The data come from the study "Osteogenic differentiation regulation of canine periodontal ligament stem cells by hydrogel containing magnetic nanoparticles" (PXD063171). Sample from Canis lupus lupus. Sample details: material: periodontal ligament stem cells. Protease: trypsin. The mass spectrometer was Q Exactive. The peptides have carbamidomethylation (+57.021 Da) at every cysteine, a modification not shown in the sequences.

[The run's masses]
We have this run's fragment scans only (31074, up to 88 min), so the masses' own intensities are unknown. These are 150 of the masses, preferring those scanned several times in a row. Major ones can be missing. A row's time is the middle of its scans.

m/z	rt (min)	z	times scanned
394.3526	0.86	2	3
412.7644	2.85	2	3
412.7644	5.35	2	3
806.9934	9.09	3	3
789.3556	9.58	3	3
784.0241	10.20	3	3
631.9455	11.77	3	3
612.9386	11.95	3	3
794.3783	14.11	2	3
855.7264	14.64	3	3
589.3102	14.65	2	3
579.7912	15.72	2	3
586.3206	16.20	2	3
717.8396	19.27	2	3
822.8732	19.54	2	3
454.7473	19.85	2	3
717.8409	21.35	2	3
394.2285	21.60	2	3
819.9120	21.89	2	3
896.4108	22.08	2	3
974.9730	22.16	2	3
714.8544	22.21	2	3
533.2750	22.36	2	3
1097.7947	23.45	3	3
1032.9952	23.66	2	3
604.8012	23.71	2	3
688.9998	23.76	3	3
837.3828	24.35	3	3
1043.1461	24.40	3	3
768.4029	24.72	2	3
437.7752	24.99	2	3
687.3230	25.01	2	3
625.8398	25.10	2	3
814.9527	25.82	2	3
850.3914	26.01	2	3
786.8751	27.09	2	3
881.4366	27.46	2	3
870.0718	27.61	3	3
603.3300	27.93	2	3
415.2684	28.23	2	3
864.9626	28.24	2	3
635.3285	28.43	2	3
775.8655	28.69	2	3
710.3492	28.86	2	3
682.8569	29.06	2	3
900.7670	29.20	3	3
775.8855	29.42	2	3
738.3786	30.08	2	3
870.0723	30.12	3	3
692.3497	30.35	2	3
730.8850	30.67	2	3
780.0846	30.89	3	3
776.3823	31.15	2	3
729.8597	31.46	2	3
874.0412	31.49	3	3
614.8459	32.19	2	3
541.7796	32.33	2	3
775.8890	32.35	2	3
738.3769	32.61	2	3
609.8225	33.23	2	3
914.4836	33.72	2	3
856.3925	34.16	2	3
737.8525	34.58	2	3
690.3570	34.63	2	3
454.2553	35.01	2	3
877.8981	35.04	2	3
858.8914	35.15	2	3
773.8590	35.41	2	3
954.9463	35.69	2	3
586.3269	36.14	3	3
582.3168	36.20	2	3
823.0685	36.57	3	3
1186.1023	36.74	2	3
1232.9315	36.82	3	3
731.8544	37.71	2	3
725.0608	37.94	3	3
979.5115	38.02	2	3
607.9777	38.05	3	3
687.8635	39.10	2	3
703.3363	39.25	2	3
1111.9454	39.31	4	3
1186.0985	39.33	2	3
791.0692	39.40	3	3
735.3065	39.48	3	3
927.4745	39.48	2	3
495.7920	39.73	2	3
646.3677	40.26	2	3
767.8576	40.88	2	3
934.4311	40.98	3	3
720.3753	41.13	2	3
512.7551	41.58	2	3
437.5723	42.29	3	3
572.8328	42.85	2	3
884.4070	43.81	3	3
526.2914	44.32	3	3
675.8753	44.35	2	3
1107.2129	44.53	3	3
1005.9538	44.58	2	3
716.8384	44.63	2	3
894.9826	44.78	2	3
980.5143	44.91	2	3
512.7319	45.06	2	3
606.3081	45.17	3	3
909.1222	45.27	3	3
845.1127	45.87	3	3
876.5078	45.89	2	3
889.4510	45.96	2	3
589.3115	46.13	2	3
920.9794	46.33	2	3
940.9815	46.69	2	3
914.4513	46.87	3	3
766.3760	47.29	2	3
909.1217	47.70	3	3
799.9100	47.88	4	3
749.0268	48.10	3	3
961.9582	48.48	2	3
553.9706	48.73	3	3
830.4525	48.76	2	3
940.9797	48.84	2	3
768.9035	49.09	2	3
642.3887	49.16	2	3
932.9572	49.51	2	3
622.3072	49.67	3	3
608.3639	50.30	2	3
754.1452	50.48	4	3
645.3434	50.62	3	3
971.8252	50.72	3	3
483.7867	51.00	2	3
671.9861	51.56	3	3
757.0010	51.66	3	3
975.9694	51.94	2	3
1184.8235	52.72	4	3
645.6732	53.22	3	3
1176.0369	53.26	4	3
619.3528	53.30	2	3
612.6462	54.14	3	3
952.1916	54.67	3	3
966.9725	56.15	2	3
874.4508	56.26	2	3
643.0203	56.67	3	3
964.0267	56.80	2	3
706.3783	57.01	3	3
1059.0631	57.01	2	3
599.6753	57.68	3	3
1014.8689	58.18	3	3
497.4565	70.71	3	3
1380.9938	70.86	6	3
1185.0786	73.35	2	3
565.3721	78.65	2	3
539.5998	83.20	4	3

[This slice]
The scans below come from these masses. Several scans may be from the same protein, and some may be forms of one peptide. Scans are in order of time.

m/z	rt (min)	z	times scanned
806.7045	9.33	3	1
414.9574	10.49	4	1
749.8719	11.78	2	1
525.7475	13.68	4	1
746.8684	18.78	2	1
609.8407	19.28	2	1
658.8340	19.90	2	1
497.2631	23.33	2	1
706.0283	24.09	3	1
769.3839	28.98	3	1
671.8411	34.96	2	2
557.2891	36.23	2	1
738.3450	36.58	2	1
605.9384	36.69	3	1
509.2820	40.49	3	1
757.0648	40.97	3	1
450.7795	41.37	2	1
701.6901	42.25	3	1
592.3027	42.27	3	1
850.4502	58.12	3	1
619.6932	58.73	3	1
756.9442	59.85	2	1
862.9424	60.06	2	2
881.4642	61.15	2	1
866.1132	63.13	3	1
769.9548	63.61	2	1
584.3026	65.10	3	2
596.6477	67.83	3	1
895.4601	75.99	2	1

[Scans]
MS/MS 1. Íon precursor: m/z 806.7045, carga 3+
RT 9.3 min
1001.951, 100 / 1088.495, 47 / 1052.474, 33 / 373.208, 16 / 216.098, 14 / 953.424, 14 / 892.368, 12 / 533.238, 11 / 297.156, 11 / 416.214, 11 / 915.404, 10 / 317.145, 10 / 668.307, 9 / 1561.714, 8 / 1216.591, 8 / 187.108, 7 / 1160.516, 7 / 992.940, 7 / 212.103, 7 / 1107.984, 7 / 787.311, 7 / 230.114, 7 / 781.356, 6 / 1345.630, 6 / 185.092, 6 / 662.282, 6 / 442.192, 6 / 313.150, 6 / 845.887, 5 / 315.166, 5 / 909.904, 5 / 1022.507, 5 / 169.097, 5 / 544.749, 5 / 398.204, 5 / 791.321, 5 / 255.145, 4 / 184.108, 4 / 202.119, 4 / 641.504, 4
Annotated peaks: [(373.21, "y3 +PEK"), (533.24, "y4 +C"), (662.28, "y5 +E"), (791.32, "y6 +E"), (892.37, "y7 +T"), (1088.50, "y9 +PV"), (544.75, "y9^2+"), (1216.59, "y10 +K"), (1345.63, "y11 +E"), (1561.71, "y13 +SE"), (781.36, "y13^2+"), (845.89, "y14^2+ +E"), (909.90, "y15^2+ +Q"), (953.42, "y16^2+ +S"), (1001.95, "y17^2+ +P"), (1052.47, "y18^2+ +T"), (187.11, "b2 +VS"), (315.17, "b3 +Q"), (416.21, "b4 +T"), (992.94, "y17-H2O^2+"), (1107.98, "y19-NH3^2+"), (169.10, "b2-H2O"), (297.16, "b3-H2O"), (398.20, "b4-H2O"), (185.09, "internal-PS"), (202.12, "internal-QT-CO"), (212.10, "internal-QT-H2O"), (216.10, "internal-SQ"), (230.11, "internal-QT"), (313.15, "internal-PSQ"), (317.15, "internal-SQT"), (442.19, "internal-PSQE")]
ID: VSQTPSQESEEKPVTEECPEK, probability 99%
Protein: Syntaxin-18 (STX18, A0A8C0SR93)

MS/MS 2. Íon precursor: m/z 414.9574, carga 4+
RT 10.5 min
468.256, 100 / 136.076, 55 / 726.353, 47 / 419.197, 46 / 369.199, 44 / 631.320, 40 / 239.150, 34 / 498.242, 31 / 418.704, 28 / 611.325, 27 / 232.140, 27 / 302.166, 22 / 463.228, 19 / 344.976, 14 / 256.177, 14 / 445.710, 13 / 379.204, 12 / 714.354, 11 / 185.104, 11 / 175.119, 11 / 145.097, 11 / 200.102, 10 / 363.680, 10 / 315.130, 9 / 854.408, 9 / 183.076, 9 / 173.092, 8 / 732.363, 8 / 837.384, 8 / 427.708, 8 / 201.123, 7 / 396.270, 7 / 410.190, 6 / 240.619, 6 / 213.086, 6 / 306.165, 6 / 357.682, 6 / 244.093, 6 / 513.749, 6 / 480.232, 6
Annotated peaks: [(175.12, "y1 +R"), (232.14, "y2 +G"), (369.20, "y3 +H"), (185.10, "y3^2+"), (498.24, "y4 +E"), (611.33, "y5 +L"), (306.17, "y5^2+"), (726.35, "y6 +D"), (363.68, "y6^2+"), (854.41, "y7 +Q"), (427.71, "y7^2+"), (463.23, "y8^2+ +A"), (513.75, "y9^2+ +T"), (256.18, "b2 +VR"), (468.26, "b4 +PD"), (631.32, "b5 +Y"), (732.36, "b6 +T"), (480.23, "y4-H2O"), (240.62, "y4-H2O^2+"), (837.38, "y7-NH3"), (418.70, "y7-H2O^2+"), (419.20, "y7-NH3^2+"), (239.15, "b2-NH3"), (714.35, "b6-H2O"), (357.68, "b6-H2O^2+"), (145.10, "internal-TA-CO"), (173.09, "internal-TA"), (200.10, "internal-AQ"), (213.09, "internal-PD"), (244.09, "internal-QD"), (315.13, "internal-AQD"), (136.08, "imm(Y)")]
ID: VRPDYTAQDLEHGR, probability 99%
Protein: Mitochondrial ribosomal protein S34 (A0A8C0PQN9)

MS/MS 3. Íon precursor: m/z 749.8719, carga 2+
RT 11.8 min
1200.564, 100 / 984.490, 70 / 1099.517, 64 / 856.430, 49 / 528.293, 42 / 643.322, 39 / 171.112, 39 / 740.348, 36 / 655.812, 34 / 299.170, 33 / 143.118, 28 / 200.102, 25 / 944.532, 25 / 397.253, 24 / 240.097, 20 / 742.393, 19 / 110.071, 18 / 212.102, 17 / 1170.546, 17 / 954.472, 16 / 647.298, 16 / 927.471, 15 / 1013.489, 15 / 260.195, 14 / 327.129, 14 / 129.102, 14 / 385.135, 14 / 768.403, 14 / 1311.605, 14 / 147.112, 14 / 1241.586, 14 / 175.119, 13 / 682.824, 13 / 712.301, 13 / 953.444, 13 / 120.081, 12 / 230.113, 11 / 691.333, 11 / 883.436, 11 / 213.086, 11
Annotated peaks: [(147.11, "y1 +K"), (260.20, "y2 +L"), (397.25, "y3 +H"), (528.29, "y4 +M"), (643.32, "y5 +D"), (742.39, "y6 +V"), (927.47, "y8 +AN"), (984.49, "y9 +G"), (1099.52, "y10 +D"), (1200.56, "y11 +T"), (171.11, "b2 +VA"), (299.17, "b3 +Q"), (129.10, "y1-H2O"), (1311.61, "y12-NH3"), (655.81, "y12-H2O^2+"), (691.33, "y13-H2O^2+"), (953.44, "b10-H2O"), (143.12, "a2"), (200.10, "internal-AQ"), (212.10, "internal-QT-H2O"), (230.11, "internal-QT"), (110.07, "imm(H)")]
ID: VAQTDGANVDMHLK, probability 99%
Protein: Gap junction alpha-1 protein (GJA1, Q6S9C0)

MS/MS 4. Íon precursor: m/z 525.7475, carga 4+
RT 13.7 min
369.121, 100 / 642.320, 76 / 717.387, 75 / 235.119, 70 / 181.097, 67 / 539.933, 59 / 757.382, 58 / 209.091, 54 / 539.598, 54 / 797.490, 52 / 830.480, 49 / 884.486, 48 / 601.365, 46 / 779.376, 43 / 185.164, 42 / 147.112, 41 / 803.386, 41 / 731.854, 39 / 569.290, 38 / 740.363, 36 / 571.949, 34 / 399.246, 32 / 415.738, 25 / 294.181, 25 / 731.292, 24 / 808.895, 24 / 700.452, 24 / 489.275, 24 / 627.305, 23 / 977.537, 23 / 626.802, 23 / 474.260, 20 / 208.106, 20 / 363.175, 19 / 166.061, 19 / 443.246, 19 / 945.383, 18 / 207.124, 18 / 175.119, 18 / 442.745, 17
Annotated peaks: [(147.11, "y1 +K"), (474.26, "y4 +PTE"), (717.39, "y6 +SR"), (830.48, "y7 +L"), (415.74, "y7^2+"), (977.54, "y8 +F"), (489.28, "y8^2+"), (569.29, "y9^2+ +C"), (626.80, "y10^2+ +D"), (740.36, "y12^2+ +QV"), (808.90, "y13^2+ +H"), (539.60, "y13^3+"), (571.95, "y14^3+ +P"), (731.85, "y12-NH3^2+"), (209.09, "b2-H2O"), (369.12, "b3-H2O"), (731.29, "b6-H2O"), (945.38, "b8-H2O"), (207.12, "internal-PH-CO"), (235.12, "internal-PH"), (363.18, "internal-PHQ"), (539.93, "y13^3+ iso1"), (627.31, "y10^2+ iso1")]
ID: EPCPHQVDCFLSRPTEK, probability 99%
Protein: Gap junction alpha-1 protein (GJA1, Q6S9C0)
Probably mixed in: RLEAGDHPVELLAR, 3+, precursor 525.96. Ions: y1 175.12, y5 601.37, b6 642.32, b7 779.38, y7 797.49

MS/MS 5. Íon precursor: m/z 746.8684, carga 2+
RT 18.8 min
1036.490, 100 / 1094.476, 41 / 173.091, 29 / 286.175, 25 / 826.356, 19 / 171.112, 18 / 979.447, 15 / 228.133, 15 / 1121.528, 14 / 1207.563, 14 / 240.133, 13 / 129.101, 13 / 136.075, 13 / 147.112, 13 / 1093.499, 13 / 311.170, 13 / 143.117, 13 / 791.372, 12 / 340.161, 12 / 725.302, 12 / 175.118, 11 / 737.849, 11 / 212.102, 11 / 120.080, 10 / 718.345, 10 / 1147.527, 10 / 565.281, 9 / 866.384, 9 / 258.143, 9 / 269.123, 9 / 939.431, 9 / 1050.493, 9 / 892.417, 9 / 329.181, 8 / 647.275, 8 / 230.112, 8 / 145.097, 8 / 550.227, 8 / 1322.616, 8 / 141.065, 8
Annotated peaks: [(147.11, "y1 +K"), (565.28, "y4 +TWM"), (725.30, "y5 +C"), (826.36, "y6 +T"), (939.43, "y7 +I"), (1036.49, "y8 +P"), (1322.62, "y11 +GTQ"), (171.11, "b2 +VA"), (228.13, "b3 +G"), (329.18, "b4 +T"), (129.10, "y1-H2O"), (1147.53, "y9-NH3"), (311.17, "b4-H2O"), (143.12, "a2"), (212.10, "internal-TQ-H2O"), (230.11, "internal-TQ")]
ID: VAGTQPITCTWMK, probability 99%
Protein: Myosin light chain kinase, smooth muscle (MYLK, A0A8I3PX90)

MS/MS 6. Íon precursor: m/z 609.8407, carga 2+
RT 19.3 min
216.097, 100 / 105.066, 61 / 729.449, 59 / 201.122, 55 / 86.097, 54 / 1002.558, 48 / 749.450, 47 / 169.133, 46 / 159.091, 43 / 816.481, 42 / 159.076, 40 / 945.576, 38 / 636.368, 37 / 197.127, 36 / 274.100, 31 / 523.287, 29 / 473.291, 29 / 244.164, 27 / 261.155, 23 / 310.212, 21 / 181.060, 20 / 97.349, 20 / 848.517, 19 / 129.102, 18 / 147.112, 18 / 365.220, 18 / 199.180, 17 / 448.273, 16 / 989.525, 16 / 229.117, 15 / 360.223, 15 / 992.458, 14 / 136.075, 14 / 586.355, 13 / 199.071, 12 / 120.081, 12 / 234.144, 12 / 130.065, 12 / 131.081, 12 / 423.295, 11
Annotated peaks: [(147.11, "y1 +K"), (261.16, "y2 +N"), (360.22, "y3 +V"), (523.29, "y4 +Y"), (636.37, "y5 +L"), (749.45, "y6 +I"), (848.52, "y7 +V"), (945.58, "y8 +P"), (473.29, "y8^2+"), (159.08, "b2 +TG"), (274.10, "b3 +D"), (129.10, "y1-H2O"), (131.08, "a2"), (310.21, "internal-PVI"), (423.30, "internal-PVIL"), (586.36, "internal-PVILY"), (86.10, "imm(L/I)"), (136.08, "imm(Y)")]
ID: TGDPVILYVNK, probability 99%
Protein: Transmembrane 9 superfamily member (TM9SF1, A0A8C0Q6B9)

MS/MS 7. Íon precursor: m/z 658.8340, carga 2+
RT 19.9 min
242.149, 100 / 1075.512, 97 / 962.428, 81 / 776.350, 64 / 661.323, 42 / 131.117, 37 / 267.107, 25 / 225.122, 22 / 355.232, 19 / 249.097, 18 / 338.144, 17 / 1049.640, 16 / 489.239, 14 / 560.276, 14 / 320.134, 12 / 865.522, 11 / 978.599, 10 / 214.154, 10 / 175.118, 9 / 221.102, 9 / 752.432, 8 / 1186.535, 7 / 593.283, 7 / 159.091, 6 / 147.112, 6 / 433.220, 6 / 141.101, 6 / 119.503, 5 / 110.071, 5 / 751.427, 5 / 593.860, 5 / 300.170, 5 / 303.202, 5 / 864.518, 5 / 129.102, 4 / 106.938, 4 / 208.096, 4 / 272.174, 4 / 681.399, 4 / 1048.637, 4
Annotated peaks: [(175.12, "y1 +R"), (489.24, "y4 +GQE"), (560.28, "y5 +A"), (661.32, "y6 +T"), (776.35, "y7 +D"), (962.43, "y8 +W"), (1075.51, "y9 +I"), (242.15, "b2 +LQ"), (355.23, "b3 +I"), (1186.54, "y10-NH3"), (593.28, "y10-H2O^2+"), (225.12, "b2-NH3"), (214.15, "a2"), (272.17, "internal-IW-CO"), (300.17, "internal-IW"), (159.09, "imm(W)")]
ID: LQIWDTAGQER, probability 50%; else LQLWDTAGQER, probability 50%
The I/L forms fit the peaks equally well.
Protein: Ras-related protein Rab-1A (RAB1A, P62822) (or a close relative)
Probably mixed in: EHALLAYTLGVK, 2+, precursor 657.88. Ions: y1 147.11, b2 267.11, y3 303.20, b3 338.14, y7 751.43, y8 864.52, y10 1048.64

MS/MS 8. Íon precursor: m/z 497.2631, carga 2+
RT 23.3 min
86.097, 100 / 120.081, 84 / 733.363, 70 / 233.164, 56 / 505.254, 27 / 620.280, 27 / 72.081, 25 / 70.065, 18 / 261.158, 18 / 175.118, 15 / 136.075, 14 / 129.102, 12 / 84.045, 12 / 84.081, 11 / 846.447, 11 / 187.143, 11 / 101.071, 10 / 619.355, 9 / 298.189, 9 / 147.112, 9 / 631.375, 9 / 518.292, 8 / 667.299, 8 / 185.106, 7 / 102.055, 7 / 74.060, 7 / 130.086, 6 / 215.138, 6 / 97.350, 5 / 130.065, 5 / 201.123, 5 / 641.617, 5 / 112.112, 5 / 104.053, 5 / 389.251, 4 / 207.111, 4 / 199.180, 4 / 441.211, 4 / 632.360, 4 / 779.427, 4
Annotated peaks: [(175.12, "y1 +R"), (505.25, "y4 +CGI"), (620.28, "y5 +D"), (733.36, "y6 +L"), (846.45, "y7 +L"), (261.16, "b2 +FL"), (233.16, "a2"), (86.10, "imm(L/I)"), (120.08, "imm(F)")]
ID: FLLDCGIR, probability 99%
Protein: Myosin light chain kinase, smooth muscle (MYLK, A0A8I3PX90)

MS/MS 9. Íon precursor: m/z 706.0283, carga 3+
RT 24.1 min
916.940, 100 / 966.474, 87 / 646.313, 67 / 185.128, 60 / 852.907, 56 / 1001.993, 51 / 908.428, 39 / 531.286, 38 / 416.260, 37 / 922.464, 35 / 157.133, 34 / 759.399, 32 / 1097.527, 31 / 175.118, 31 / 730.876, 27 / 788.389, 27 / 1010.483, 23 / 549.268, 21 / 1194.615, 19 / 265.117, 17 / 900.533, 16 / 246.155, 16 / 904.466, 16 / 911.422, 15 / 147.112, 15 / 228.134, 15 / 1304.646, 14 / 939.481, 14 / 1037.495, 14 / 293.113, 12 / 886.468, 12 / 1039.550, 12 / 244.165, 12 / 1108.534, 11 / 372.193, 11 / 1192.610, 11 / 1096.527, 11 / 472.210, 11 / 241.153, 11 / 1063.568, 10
Annotated peaks: [(175.12, "y1 +R"), (416.26, "y4 +AAV"), (531.29, "y5 +D"), (646.31, "y6 +D"), (759.40, "y7 +L"), (922.46, "y8 +Y"), (1037.50, "y9 +D"), (1108.53, "y10 +A"), (1304.65, "y12 +PV"), (730.88, "y13^2+ +R"), (788.39, "y14^2+ +D"), (852.91, "y15^2+ +E"), (916.94, "y16^2+ +Q"), (966.47, "y17^2+ +V"), (1001.99, "y18^2+ +A"), (185.13, "b2 +LA"), (1194.62, "b11"), (908.43, "y16-NH3^2+"), (157.13, "a2"), (228.13, "internal-VQ")]
ID: LAVQEDRPVADYLDDAAVR, probability 99%
Protein: Tubulin-specific chaperone D (TBCD, A0A8C0NW79)

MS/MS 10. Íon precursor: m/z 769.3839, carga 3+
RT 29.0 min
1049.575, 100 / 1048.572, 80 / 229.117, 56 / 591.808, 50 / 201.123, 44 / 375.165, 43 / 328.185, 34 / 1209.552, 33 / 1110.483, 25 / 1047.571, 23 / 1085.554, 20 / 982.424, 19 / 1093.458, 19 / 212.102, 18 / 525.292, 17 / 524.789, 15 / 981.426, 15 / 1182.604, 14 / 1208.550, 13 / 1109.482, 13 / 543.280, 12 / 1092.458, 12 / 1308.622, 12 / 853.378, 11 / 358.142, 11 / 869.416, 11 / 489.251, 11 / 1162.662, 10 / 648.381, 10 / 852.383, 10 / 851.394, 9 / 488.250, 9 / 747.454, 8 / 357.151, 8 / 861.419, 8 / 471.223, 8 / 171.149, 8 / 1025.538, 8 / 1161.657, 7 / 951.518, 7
Annotated peaks: [(1085.55, "y11"), (543.28, "y11^2+"), (1182.60, "y12 +P"), (591.81, "y12^2+"), (869.42, "b8")]
ID: AHSLMELSPSAPPGGSPLLDSSR, probability 60%
Protein: Stromal interaction molecule 1 (STIM1, A0A8C0Z4D1), if the peptide is right

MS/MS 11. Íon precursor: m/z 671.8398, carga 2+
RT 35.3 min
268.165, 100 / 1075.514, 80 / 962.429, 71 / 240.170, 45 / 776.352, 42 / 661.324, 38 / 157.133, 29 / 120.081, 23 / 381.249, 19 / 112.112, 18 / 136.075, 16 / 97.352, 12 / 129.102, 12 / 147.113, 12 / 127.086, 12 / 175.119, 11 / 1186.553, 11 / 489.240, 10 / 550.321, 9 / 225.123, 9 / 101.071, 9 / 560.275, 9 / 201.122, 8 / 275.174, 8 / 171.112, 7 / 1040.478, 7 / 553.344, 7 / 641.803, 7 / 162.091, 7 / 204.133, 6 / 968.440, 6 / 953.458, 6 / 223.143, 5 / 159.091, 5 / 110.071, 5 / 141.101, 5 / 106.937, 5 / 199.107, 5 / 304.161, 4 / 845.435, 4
Annotated peaks: [(175.12, "y1 +R"), (304.16, "y2 +E"), (489.24, "y4 +GQ"), (560.28, "y5 +A"), (661.32, "y6 +T"), (776.35, "y7 +D"), (962.43, "y8 +W"), (1075.51, "y9 +I"), (268.17, "b2 +[Delta:H(2)C(2)]-LQ"), (381.25, "b3 +I"), (1186.55, "y10-NH3"), (112.11, "a1"), (240.17, "a2"), (101.07, "imm(Q)"), (159.09, "imm(W)")]
ID: [Delta:H(2)C(2)]-LQIWDTAGQER, probability 85%
Protein: Ras-related protein Rab-1A (RAB1A, P62822) (or a close relative)

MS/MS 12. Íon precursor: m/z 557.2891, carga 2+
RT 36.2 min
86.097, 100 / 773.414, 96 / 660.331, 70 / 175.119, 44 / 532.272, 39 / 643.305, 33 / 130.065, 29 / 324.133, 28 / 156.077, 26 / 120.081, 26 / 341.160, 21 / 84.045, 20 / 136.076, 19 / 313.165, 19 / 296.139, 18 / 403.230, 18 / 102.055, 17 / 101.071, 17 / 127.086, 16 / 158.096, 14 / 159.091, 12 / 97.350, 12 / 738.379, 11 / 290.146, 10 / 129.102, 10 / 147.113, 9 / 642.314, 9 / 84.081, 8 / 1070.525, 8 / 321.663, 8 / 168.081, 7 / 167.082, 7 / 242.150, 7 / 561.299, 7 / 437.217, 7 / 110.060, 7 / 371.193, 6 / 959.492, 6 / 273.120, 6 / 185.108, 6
Annotated peaks: [(175.12, "y1 +R"), (290.15, "y2 +D"), (403.23, "y3 +I"), (532.27, "y4 +E"), (660.33, "y5 +Q"), (773.41, "y6 +L"), (959.49, "y7 +W"), (341.16, "b2 +[Delta:H(2)C(2)]-QW"), (273.12, "y2-NH3"), (642.31, "y5-H2O"), (643.31, "y5-NH3"), (321.66, "y5-H2O^2+"), (324.13, "b2-NH3"), (437.22, "b3-NH3"), (127.09, "a1"), (313.17, "a2"), (242.15, "internal-LQ"), (371.19, "internal-LQE"), (84.05, "imm(E-H2O)"), (86.10, "imm(L/I)"), (101.07, "imm(Q)"), (102.06, "imm(E)"), (159.09, "imm(W)")]
ID: [Delta:H(2)C(2)]-QWLQEIDR, probability 85%
Protein: Ras-related protein Rab-1A (RAB1A, P62822)

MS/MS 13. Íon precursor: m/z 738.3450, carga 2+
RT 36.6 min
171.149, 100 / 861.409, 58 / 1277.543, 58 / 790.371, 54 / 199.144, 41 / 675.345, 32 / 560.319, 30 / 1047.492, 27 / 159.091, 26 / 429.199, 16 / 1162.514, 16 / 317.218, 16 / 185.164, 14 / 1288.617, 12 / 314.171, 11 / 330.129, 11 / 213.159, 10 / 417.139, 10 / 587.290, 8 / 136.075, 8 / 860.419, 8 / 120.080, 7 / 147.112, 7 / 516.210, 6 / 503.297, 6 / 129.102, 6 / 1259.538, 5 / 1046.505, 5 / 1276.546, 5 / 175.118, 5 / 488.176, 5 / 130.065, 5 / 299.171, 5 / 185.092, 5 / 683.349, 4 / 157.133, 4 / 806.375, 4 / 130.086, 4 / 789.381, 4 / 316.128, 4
Annotated peaks: -
ID: no peptide assigned

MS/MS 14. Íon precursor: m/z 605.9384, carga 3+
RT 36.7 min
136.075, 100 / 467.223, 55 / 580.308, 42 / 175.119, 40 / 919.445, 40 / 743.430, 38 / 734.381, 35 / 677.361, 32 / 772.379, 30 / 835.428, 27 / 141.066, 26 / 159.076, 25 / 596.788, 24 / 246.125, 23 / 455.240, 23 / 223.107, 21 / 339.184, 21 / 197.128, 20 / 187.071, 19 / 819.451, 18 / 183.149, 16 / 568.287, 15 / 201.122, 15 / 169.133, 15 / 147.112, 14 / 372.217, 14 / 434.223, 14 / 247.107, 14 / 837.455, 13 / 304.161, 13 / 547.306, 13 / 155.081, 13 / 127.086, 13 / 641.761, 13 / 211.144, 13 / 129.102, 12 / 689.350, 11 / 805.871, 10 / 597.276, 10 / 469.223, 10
Annotated peaks: -
ID: no reliable match

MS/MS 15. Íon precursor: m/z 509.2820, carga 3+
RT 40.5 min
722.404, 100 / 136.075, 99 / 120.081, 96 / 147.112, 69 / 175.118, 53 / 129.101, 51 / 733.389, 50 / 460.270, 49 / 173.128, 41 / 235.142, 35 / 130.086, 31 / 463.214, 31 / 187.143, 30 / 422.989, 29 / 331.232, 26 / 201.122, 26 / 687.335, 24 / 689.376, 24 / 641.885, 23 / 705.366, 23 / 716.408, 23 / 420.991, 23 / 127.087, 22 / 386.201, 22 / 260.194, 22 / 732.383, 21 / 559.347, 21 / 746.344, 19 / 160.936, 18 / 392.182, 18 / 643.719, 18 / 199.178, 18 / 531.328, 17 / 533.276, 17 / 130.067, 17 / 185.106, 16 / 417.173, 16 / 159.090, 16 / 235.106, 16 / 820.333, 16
Annotated peaks: [(147.11, "y1 +K"), (260.19, "y2 +I"), (331.23, "y3 +A"), (460.27, "y4 +E"), (559.35, "y5 +V"), (722.40, "y6 +Y"), (386.20, "b3 +[Carbamyl]-VKD"), (533.28, "b4 +F"), (705.37, "b6 +AT"), (129.10, "y1-H2O"), (130.09, "y1-NH3"), (127.09, "b2-H2O^2+"), (687.34, "b6-H2O"), (173.13, "internal-TV-CO"), (201.12, "internal-TV"), (392.18, "internal-YVE"), (463.21, "internal-YVEA"), (120.08, "imm(F)"), (136.08, "imm(Y)")]
ID: [Carbamyl]-VKDFATVYVEAIK, probability 45%; else VK[Carbamyl]DFATVYVEAIK, probability 40%
Localization is not certain.
Protein: Apolipoprotein A-I (APOA1, P15497, Bos taurus), a common contaminant

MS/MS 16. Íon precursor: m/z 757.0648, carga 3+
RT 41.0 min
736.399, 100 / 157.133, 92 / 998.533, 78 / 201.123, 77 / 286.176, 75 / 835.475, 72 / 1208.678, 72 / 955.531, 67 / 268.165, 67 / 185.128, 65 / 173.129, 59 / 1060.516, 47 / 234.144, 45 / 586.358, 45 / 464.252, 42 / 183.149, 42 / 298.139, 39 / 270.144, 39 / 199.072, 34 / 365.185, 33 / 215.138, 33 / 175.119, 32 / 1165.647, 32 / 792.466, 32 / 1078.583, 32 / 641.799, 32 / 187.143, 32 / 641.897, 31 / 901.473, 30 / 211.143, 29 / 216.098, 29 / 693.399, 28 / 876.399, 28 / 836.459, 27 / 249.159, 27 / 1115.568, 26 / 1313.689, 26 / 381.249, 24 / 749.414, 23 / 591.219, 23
Annotated peaks: [(234.14, "y2 +SK"), (365.19, "y3 +M"), (464.25, "y4 +V"), (693.40, "y6 +TK"), (792.47, "y7 +V"), (955.53, "y8 +Y"), (1165.65, "y10 +PL"), (201.12, "b2 +SI"), (173.13, "a2"), (268.17, "internal-TIA-H2O"), (286.18, "internal-TIA")]
ID: SITIANQTNCPLYVTKVMSK selected as M+1, probability 90%
Protein: Dihydropyrimidinase-related protein 2 (DPYSL2, A0A8C0PKC1)

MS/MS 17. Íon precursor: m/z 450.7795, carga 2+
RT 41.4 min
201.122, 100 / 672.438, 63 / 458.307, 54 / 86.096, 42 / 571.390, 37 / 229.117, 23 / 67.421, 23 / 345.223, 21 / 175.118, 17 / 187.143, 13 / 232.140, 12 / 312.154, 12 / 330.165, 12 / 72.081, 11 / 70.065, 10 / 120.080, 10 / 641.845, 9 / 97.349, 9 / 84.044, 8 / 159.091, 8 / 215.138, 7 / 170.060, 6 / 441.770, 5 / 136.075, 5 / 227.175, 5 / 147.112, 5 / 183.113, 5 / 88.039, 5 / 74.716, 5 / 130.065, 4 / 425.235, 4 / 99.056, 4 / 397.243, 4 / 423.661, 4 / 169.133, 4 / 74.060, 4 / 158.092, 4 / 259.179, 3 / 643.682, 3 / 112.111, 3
Annotated peaks: [(175.12, "y1 +R"), (232.14, "y2 +G"), (345.22, "y3 +L"), (458.31, "y4 +L"), (571.39, "y5 +L"), (672.44, "y6 +T"), (229.12, "b2 +DL"), (330.17, "b3 +T"), (158.09, "y1-NH3"), (312.15, "b3-H2O"), (425.24, "b4-H2O"), (88.04, "a1"), (201.12, "a2"), (441.77, "precursor-H2O^2+"), (187.14, "internal-LT-CO"), (215.14, "internal-LT"), (227.18, "internal-LL"), (74.06, "imm(T)"), (86.10, "imm(L/I)")]
ID: DLTLLLGR, probability 99%
Protein: Tubulin-specific chaperone D (TBCD, A0A8C0NW79)

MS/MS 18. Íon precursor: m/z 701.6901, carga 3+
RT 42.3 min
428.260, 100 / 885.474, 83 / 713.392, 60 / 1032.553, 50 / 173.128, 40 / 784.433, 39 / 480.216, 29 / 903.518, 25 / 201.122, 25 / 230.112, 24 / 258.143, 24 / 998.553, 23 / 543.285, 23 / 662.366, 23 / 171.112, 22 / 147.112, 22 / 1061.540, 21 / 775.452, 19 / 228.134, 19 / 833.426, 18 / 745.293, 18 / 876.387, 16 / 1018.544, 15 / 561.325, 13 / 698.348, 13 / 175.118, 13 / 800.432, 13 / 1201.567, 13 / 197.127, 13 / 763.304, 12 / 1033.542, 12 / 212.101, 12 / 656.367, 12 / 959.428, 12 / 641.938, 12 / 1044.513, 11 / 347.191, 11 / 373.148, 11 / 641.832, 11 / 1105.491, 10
Annotated peaks: [(175.12, "y1 +R"), (428.26, "y4 +PVG"), (543.29, "y5 +D"), (656.37, "y6 +L"), (713.39, "y7 +G"), (784.43, "y8 +A"), (885.47, "y9 +T"), (998.55, "y10 +I"), (763.30, "b7"), (876.39, "b8 +L"), (1105.49, "b10 +TQ"), (662.37, "y13-NH3^2+"), (745.29, "b7-H2O"), (373.15, "b7-H2O^2+"), (959.43, "b9-H2O"), (480.22, "b9-H2O^2+"), (1201.57, "b11-NH3"), (171.11, "internal-GL"), (197.13, "internal-PV"), (212.10, "internal-TQ-H2O"), (230.11, "internal-TQ")]
ID: K[Carbamyl]ACGDSTLTQITAGLDPVGR, probability 45%; else [Carbamyl]-KACGDSTLTQITAGLDPVGR, probability 40%
Localization is not certain.
Protein: Guanine nucleotide-binding protein G(I)/G(S)/G(T) subunit beta-2 (A0A8C0YXH3)

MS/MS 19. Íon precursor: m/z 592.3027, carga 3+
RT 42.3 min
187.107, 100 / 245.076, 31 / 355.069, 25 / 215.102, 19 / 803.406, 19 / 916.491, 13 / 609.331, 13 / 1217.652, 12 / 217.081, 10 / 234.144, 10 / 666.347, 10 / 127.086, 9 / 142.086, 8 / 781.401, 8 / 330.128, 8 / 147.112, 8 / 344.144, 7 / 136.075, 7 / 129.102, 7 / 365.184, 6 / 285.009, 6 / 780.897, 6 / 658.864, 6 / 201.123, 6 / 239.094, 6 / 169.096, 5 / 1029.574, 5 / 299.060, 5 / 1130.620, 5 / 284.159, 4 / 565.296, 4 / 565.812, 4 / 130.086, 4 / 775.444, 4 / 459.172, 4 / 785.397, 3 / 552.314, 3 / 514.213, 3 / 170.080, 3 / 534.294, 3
Annotated peaks: [(147.11, "y1 +K"), (234.14, "y2 +S"), (365.18, "y3 +M"), (565.30, "y5 +SI"), (666.35, "y6 +T"), (803.41, "y7 +H"), (916.49, "y8 +L"), (1029.57, "y9 +L"), (1130.62, "y10 +T"), (565.81, "y10^2+"), (1217.65, "y11 +S"), (609.33, "y11^2+"), (658.86, "y12^2+ +V"), (780.90, "y14^2+ +DE"), (215.10, "b2 +DV"), (330.13, "b3 +D"), (459.17, "b4 +E"), (129.10, "y1-H2O"), (130.09, "y1-NH3"), (785.40, "y7-H2O"), (187.11, "a2"), (201.12, "internal-SI"), (217.08, "internal-DE-CO"), (245.08, "internal-DE"), (344.14, "internal-VDE"), (781.40, "y14^2+ iso1")]
ID: DVDEVSTLLHTSIMSK, probability 99%
Protein: T-complex protein 1 subunit theta (CCT8, A0A8I3P949)

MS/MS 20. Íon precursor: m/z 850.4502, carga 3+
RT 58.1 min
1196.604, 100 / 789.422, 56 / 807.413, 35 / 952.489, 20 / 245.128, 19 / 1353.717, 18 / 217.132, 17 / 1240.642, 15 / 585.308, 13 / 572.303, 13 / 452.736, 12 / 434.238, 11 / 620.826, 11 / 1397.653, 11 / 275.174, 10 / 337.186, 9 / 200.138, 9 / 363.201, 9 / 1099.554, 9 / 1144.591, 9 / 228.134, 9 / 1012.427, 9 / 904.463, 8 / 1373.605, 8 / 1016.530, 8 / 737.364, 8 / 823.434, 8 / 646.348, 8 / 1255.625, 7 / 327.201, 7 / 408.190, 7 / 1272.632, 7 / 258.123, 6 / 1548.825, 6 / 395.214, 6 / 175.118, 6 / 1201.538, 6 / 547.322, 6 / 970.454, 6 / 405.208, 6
Annotated peaks: [(175.12, "y1 +R"), (789.42, "y7"), (395.21, "y7^2+"), (952.49, "y8 +Y"), (1099.55, "y9 +F"), (1196.60, "y10 +P"), (1548.83, "y14"), (823.43, "y15^2+ +P"), (807.41, "b7"), (904.46, "b8 +P"), (452.74, "b8^2+"), (585.31, "b11^2+ +PPA"), (1240.64, "b12 +A"), (620.83, "b12^2+"), (1353.72, "b13 +L"), (646.35, "y11-H2O^2+"), (217.13, "internal-PF-CO"), (245.13, "internal-PF"), (337.19, "internal-PPAA"), (363.20, "internal-PPPA"), (408.19, "internal-PFY"), (434.24, "internal-PPPAA"), (547.32, "internal-PPPAAL")]
ID: QSHPLPFPPPAALPFYPASVYPR, probability 90%
Protein: Family with sequence similarity 120 member A (A0A8C0PWL1)

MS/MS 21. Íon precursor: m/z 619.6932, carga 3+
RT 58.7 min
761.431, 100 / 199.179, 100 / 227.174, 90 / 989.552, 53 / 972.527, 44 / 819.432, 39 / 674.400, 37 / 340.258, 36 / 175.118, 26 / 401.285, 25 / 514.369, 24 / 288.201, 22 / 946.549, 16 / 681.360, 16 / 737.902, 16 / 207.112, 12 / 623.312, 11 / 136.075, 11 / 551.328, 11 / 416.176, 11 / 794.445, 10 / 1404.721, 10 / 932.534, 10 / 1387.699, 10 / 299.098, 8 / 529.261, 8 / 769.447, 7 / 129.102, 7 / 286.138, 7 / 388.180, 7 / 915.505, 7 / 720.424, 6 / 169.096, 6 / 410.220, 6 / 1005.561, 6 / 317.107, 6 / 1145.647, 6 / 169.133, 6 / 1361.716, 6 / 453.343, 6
Annotated peaks: [(175.12, "y1 +R"), (288.20, "y2 +L"), (401.29, "y3 +L"), (514.37, "y4 +L"), (674.40, "y5 +C"), (761.43, "y6 +S"), (932.53, "y7 +K[Carbamyl]"), (989.55, "y8 +G"), (1145.65, "y10 +GV"), (1404.72, "y13 +GDS"), (227.17, "b2 +LL"), (340.26, "b3 +L"), (453.34, "b4 +I"), (769.45, "b8"), (915.51, "y7-NH3"), (972.53, "y8-NH3"), (1387.70, "y13-NH3"), (199.18, "a2"), (286.14, "internal-IGD"), (317.11, "internal-GDSG")]
ID: LLLIGDSGVGK[Carbamyl]SCLLLR, probability 90%
Protein: Ras-related protein Rab-1A (RAB1A, P62822)

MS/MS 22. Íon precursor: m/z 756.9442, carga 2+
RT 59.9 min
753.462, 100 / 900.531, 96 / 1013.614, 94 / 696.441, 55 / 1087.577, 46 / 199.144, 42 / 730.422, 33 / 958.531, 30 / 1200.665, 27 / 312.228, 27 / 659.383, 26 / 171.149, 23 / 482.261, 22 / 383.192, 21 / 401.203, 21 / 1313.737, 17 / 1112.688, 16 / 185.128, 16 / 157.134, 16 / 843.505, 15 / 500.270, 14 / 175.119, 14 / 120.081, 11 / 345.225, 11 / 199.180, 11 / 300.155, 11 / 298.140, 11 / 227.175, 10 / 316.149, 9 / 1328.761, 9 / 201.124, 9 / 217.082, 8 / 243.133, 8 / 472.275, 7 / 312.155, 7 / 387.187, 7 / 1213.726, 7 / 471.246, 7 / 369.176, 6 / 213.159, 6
Annotated peaks: [(175.12, "y1 +R"), (696.44, "y6"), (753.46, "y7 +G"), (900.53, "y8 +F"), (1013.61, "y9 +L"), (1112.69, "y10 +V"), (1213.73, "y11 +T"), (1328.76, "y12 +D"), (185.13, "b2 +AL"), (300.16, "b3 +D"), (401.20, "b4 +T"), (500.27, "b5 +V"), (383.19, "b4-H2O"), (482.26, "b5-H2O"), (157.13, "a2"), (472.28, "a5"), (199.18, "internal-LL-CO"), (201.12, "internal-TV"), (213.16, "internal-VL"), (217.08, "internal-DT"), (227.18, "internal-LL"), (298.14, "internal-DTV-H2O"), (316.15, "internal-DTV"), (120.08, "imm(F)")]
ID: ALDTVLFGPPLLTR, probability 99%
Protein: Stromal interaction molecule 1 (STIM1, A0A8C0Z4D1)

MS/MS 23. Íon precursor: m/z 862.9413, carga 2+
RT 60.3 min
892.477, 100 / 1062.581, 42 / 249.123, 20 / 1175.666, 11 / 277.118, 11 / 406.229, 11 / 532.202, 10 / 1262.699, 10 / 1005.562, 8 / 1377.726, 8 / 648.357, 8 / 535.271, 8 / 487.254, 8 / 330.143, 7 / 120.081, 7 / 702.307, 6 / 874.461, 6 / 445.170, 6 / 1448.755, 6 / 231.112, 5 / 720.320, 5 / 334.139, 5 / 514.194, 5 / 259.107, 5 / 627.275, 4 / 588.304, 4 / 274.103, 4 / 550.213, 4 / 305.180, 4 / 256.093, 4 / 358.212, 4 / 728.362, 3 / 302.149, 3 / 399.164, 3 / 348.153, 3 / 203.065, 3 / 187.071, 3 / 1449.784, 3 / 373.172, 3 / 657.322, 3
Annotated peaks: [(305.18, "y3 +SAK"), (406.23, "y4 +T"), (535.27, "y5 +E"), (648.36, "y6 +L"), (892.48, "y8 +PF"), (1005.56, "y9 +I"), (1062.58, "y10 +G"), (1175.67, "y11 +L"), (1262.70, "y12 +S"), (1377.73, "y13 +D"), (1448.76, "y14 +A"), (277.12, "b2 +EF"), (348.15, "b3 +A"), (550.21, "b5 +DS"), (720.32, "b7 +LG"), (874.46, "y8-H2O"), (259.11, "b2-H2O"), (330.14, "b3-H2O"), (445.17, "b4-H2O"), (532.20, "b5-H2O"), (702.31, "b7-H2O"), (249.12, "a2"), (187.07, "internal-AD"), (203.07, "internal-DS"), (256.09, "internal-ADS-H2O"), (274.10, "internal-ADS"), (334.14, "internal-FAD"), (358.21, "internal-IPF"), (373.17, "internal-DSLG"), (487.25, "internal-PFLE"), (588.30, "internal-PFLET"), (120.08, "imm(F)")]
ID: EFADSLGIPFLETSAK, probability 99%
Protein: Ras-related protein Rab-1A (RAB1A, P62822)

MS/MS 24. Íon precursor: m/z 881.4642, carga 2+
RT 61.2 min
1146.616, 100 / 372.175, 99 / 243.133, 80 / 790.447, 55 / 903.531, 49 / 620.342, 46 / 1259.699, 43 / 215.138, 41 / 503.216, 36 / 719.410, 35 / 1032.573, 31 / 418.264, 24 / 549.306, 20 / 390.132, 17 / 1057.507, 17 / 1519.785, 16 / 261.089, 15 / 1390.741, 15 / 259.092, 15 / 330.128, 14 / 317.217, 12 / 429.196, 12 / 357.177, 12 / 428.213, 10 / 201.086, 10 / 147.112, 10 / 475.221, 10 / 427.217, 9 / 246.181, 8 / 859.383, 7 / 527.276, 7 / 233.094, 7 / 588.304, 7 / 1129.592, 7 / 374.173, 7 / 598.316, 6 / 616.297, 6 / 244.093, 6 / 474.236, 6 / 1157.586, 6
Annotated peaks: [(147.11, "y1 +K"), (246.18, "y2 +V"), (317.22, "y3 +A"), (418.26, "y4 +T"), (549.31, "y5 +M"), (620.34, "y6 +A"), (719.41, "y7 +V"), (790.45, "y8 +A"), (903.53, "y9 +L"), (1032.57, "y10 +E"), (1146.62, "y11 +N"), (1259.70, "y12 +I"), (1390.74, "y13 +M"), (1519.79, "y14 +E"), (243.13, "b2 +LE"), (372.18, "b3 +E"), (503.22, "b4 +M"), (616.30, "b5 +I"), (859.38, "b7 +NE"), (1129.59, "y11-NH3"), (215.14, "a2"), (475.22, "a4"), (588.30, "a5"), (233.09, "internal-MT"), (244.09, "internal-NE"), (259.09, "internal-EE"), (261.09, "internal-EM"), (357.18, "internal-INE"), (374.17, "internal-EMI"), (390.13, "internal-EEM"), (428.21, "internal-NELA")]
ID: LEEMINELAVAMTAVK, probability 99%
Protein: Transmembrane p24 trafficking protein 2 (TMED2, A0A8P0SCS2)

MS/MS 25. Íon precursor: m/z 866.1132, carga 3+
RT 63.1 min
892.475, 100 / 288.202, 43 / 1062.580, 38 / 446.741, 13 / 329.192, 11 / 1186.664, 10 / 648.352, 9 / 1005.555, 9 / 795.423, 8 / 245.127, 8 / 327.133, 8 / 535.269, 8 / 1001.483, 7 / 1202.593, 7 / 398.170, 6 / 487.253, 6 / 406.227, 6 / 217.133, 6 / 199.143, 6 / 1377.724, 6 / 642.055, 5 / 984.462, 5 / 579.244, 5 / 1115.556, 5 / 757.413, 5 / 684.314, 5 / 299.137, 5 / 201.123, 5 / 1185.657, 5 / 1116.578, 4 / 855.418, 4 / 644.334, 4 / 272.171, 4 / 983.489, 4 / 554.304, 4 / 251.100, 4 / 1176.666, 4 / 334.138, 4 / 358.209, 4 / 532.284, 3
Annotated peaks: [(406.23, "y4"), (535.27, "y5 +E"), (648.35, "y6 +L"), (795.42, "y7 +F"), (892.48, "y8 +P"), (446.74, "y8^2+"), (1005.56, "y9 +I"), (1062.58, "y10 +G"), (1377.72, "y13 +DSL"), (199.14, "b2 +VV"), (1001.48, "b9"), (201.12, "y2-NH3"), (684.31, "b7-NH3"), (855.42, "b8-NH3"), (984.46, "b9-NH3"), (217.13, "internal-PF-CO"), (245.13, "internal-PF"), (334.14, "internal-FAD"), (358.21, "internal-IPF"), (487.25, "internal-PFLE")]
ID: VVDNTTAK[Carbamyl]EFADSLGIPFLETSAK, probability 40%
Protein: a variant or close relative of Ras-related protein Rab-1A (RAB1A, P62822), if the peptide is right

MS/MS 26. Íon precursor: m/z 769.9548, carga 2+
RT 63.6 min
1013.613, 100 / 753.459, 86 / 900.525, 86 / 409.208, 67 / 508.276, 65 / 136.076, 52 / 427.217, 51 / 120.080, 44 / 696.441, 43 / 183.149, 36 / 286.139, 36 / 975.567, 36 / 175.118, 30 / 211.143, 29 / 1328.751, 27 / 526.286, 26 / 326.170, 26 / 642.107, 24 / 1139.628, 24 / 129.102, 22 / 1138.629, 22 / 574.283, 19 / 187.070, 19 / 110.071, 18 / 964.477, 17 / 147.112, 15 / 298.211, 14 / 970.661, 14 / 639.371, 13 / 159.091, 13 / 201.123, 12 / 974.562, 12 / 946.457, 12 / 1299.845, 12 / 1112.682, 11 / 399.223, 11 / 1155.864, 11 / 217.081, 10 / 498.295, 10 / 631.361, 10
Against scan 22, the neutral mass is about 26.02 Da heavier. Recurring here: scan 22's y1, y6, y7, y8, y9, y10 and y12. Moved by the same mass: that scan's b2 to 211.14, b3 to 326.17, b4 to 427.22, b5 to 526.29.
Annotated peaks: [(175.12, "y1 +R"), (696.44, "y6"), (753.46, "y7 +G"), (900.53, "y8 +F"), (1013.61, "y9 +L"), (1112.68, "y10 +V"), (1328.75, "y12 +DT"), (211.14, "b2 +[Delta:H(2)C(2)]-AL"), (326.17, "b3 +D"), (427.22, "b4 +T"), (526.29, "b5 +V"), (639.37, "b6 +L"), (409.21, "b4-H2O"), (508.28, "b5-H2O"), (183.15, "a2"), (399.22, "a4"), (201.12, "internal-TV"), (217.08, "internal-DT"), (120.08, "imm(F)")]
ID: [Delta:H(2)C(2)]-ALDTVLFGPPLLTR, probability 85%
Protein: Stromal interaction molecule 1 (STIM1, A0A8C0Z4D1)

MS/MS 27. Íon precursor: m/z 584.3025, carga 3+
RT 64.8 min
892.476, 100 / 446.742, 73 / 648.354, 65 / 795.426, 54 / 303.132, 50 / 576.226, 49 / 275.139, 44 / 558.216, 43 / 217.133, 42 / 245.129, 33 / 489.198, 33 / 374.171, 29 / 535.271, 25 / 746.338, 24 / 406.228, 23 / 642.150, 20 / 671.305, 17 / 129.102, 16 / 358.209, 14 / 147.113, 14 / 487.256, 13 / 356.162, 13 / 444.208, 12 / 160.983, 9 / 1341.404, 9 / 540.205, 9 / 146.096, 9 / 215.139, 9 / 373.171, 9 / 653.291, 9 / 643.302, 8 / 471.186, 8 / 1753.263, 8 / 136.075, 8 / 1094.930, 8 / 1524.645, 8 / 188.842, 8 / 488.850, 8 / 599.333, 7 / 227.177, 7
Relative to scan 23, this peptide measures about 26.02 Da heavier. Shared peaks include that scan's y4, y5, y6 and y8. Moved by the same mass: that scan's b2 to 303.13, b3 to 374.17, b5 to 576.23, b7 to 746.34.
Annotated peaks: [(147.11, "y1 +K"), (406.23, "y4 +TSA"), (535.27, "y5 +E"), (648.35, "y6 +L"), (795.43, "y7 +F"), (892.48, "y8 +P"), (446.74, "y8^2+"), (303.13, "b2 +[Delta:H(2)C(2)]-EF"), (374.17, "b3 +A"), (489.20, "b4 +D"), (576.23, "b5 +S"), (746.34, "b7 +LG"), (129.10, "y1-H2O"), (356.16, "b3-H2O"), (471.19, "b4-H2O"), (558.22, "b5-H2O"), (671.31, "b6-H2O"), (275.14, "a2"), (217.13, "internal-PF-CO"), (245.13, "internal-PF"), (358.21, "internal-IPF"), (373.17, "internal-DSLG"), (487.26, "internal-PFLE")]
ID: [Delta:H(2)C(2)]-EFADSLGIPFLETSAK, probability 90%
Protein: Ras-related protein Rab-1A (RAB1A, P62822)

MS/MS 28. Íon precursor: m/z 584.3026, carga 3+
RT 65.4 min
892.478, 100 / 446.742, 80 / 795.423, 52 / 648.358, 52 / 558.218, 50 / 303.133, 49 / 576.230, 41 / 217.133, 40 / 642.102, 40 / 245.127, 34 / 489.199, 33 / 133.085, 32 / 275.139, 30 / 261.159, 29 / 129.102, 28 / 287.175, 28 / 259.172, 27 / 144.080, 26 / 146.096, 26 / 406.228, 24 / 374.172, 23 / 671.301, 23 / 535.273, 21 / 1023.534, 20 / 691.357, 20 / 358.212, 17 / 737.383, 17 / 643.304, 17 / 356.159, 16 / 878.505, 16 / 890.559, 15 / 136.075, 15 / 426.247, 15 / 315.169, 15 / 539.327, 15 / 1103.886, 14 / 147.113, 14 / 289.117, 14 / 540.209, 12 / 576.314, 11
Same precursor as scan 27. Recurring here: scan 27's b5, y1, y4, y5, y6, y7, y8 and y8^2+.
Annotated peaks: [(147.11, "y1 +K"), (406.23, "y4 +TSA"), (535.27, "y5 +E"), (648.36, "y6 +L"), (795.42, "y7 +F"), (892.48, "y8 +P"), (446.74, "y8^2+"), (303.13, "b2 +[Delta:H(2)C(2)]-EF"), (374.17, "b3 +A"), (489.20, "b4 +D"), (576.23, "b5 +S"), (129.10, "y1-H2O"), (287.18, "y3-H2O"), (356.16, "b3-H2O"), (558.22, "b5-H2O"), (671.30, "b6-H2O"), (275.14, "a2"), (217.13, "internal-PF-CO"), (245.13, "internal-PF"), (261.16, "internal-FL"), (358.21, "internal-IPF")]
ID: [Delta:H(2)C(2)]-EFADSLGIPFLETSAK, probability 90%
Protein: Ras-related protein Rab-1A (RAB1A, P62822)

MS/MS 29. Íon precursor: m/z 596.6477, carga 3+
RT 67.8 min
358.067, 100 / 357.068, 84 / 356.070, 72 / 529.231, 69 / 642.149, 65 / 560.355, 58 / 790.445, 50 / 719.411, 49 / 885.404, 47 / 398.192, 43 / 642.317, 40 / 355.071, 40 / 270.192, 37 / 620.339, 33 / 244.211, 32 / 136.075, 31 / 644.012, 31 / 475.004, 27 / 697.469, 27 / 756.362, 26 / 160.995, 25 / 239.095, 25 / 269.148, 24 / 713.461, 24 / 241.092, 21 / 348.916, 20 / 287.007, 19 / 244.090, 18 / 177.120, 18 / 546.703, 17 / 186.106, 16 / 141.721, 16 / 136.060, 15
Against scan 24, the neutral mass is about 26.01 Da heavier. Recurring here: scan 24's y6, y7 and y8. Shifted by that mass: scan 24's b2 to 269.15, b3 to 398.19, b4 to 529.23, b5 to 642.32, b7 to 885.40.
Annotated peaks: [(620.34, "y6"), (719.41, "y7 +V"), (790.45, "y8 +A"), (269.15, "b2 +[Delta:H(2)C(2)]-LE"), (398.19, "b3 +E"), (529.23, "b4 +M"), (642.32, "b5 +I"), (756.36, "b6 +N"), (885.40, "b7 +E")]
ID: [Delta:H(2)C(2)]-LEEMINELAVAMTAVK, probability 90%
Protein: Transmembrane p24 trafficking protein 2 (TMED2, A0A8P0SCS2)

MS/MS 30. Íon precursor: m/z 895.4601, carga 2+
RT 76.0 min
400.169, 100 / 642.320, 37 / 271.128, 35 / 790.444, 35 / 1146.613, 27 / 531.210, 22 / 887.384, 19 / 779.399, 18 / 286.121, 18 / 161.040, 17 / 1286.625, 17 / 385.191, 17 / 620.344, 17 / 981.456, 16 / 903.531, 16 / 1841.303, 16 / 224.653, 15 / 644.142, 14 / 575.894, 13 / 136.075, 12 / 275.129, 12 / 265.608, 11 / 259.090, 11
Annotated peaks: [(620.34, "y6"), (790.44, "y8 +AV"), (903.53, "y9 +L"), (1146.61, "y11 +NE"), (271.13, "b2 +[Formyl]-LE"), (400.17, "b3 +E"), (531.21, "b4 +M"), (887.38, "b7 +INE"), (259.09, "internal-EE")]
ID: [Formyl]-LEEMINELAVAMTAVK, probability 40%
Protein: Transmembrane p24 trafficking protein 2 (TMED2, A0A8P0SCS2), if the peptide is right

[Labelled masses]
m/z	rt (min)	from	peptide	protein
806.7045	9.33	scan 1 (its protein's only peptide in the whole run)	VSQTPSQESEEKPVTEECPEK	STX18 (rests on one peptide)
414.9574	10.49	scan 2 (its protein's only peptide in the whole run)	VRPDYTAQDLEHGR	Mitochondrial ribosomal protein S34 (A0A8C0PQN9) (rests on one peptide)
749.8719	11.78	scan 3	VAQTDGANVDMHLK	GJA1
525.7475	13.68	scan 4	EPCPHQVDCFLSRPTEK	GJA1
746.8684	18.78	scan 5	VAGTQPITCTWMK	MYLK
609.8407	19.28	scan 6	TGDPVILYVNK	TM9SF1
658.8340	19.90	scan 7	LQIWDTAGQER (I or L uncertain)	RAB1A (or a close relative)
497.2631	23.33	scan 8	FLLDCGIR	MYLK
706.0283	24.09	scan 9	LAVQEDRPVADYLDDAAVR	TBCD
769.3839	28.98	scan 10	AHSLMELSPSAPPGGSPLLDSSR (uncertain)	STIM1, if the peptide is right
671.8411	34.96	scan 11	[Delta:H(2)C(2)]-LQIWDTAGQER	RAB1A (or a close relative)
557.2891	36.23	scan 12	[Delta:H(2)C(2)]-QWLQEIDR	RAB1A
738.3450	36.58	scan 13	not assigned	-
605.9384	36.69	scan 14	not assigned	-
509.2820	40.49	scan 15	[Carbamyl]-VKDFATVYVEAIK (site uncertain)	APOA1 of Bos taurus, a contaminant
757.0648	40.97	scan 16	SITIANQTNCPLYVTKVMSK selected as M+1	DPYSL2
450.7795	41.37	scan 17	DLTLLLGR	TBCD
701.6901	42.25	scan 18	K[Carbamyl]ACGDSTLTQITAGLDPVGR (site uncertain)	Guanine nucleotide-binding protein G(I)/G(S)/G(T) subunit beta-2 (A0A8C0YXH3)
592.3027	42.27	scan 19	DVDEVSTLLHTSIMSK	CCT8
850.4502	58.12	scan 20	QSHPLPFPPPAALPFYPASVYPR	Family with sequence similarity 120 member A (A0A8C0PWL1)
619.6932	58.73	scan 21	LLLIGDSGVGK[Carbamyl]SCLLLR	RAB1A
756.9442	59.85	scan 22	ALDTVLFGPPLLTR	STIM1
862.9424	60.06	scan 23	EFADSLGIPFLETSAK	RAB1A
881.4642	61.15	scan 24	LEEMINELAVAMTAVK	TMED2
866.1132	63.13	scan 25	VVDNTTAK[Carbamyl]EFADSLGIPFLETSAK (only a guess)	a variant or close relative of RAB1A, if the peptide is right
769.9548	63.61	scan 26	[Delta:H(2)C(2)]-ALDTVLFGPPLLTR	STIM1
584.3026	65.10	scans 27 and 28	[Delta:H(2)C(2)]-EFADSLGIPFLETSAK	RAB1A
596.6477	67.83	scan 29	[Delta:H(2)C(2)]-LEEMINELAVAMTAVK	TMED2
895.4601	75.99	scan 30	[Formyl]-LEEMINELAVAMTAVK (only a guess)	TMED2, if the peptide is right

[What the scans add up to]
- Scans 3 and 4: 2 peptides of Gap junction alpha-1 protein (GJA1, Q6S9C0). These scans cover residues 115-128 and 190-206 of its 382 residues.
- Scans 5 and 8: 2 peptides of Myosin light chain kinase, smooth muscle (MYLK, A0A8I3PX90). These scans cover residues 159-166 and 1423-1435 of its 2078 residues.
- Scans 7, 11, 12, 21, 23, 27 and 28: 4 peptides of Ras-related protein Rab-1A (RAB1A, P62822). These scans cover residues 14-30, 62-72, 104-111 and 141-156 of its 205 residues. 1 of the peptides could also come from a close relative. Scan 25 may belong here too.
- Scans 9 and 17: 2 peptides of Tubulin-specific chaperone D (TBCD, A0A8C0NW79). These scans cover residues 637-655 and 1036-1043 of its 1366 residues.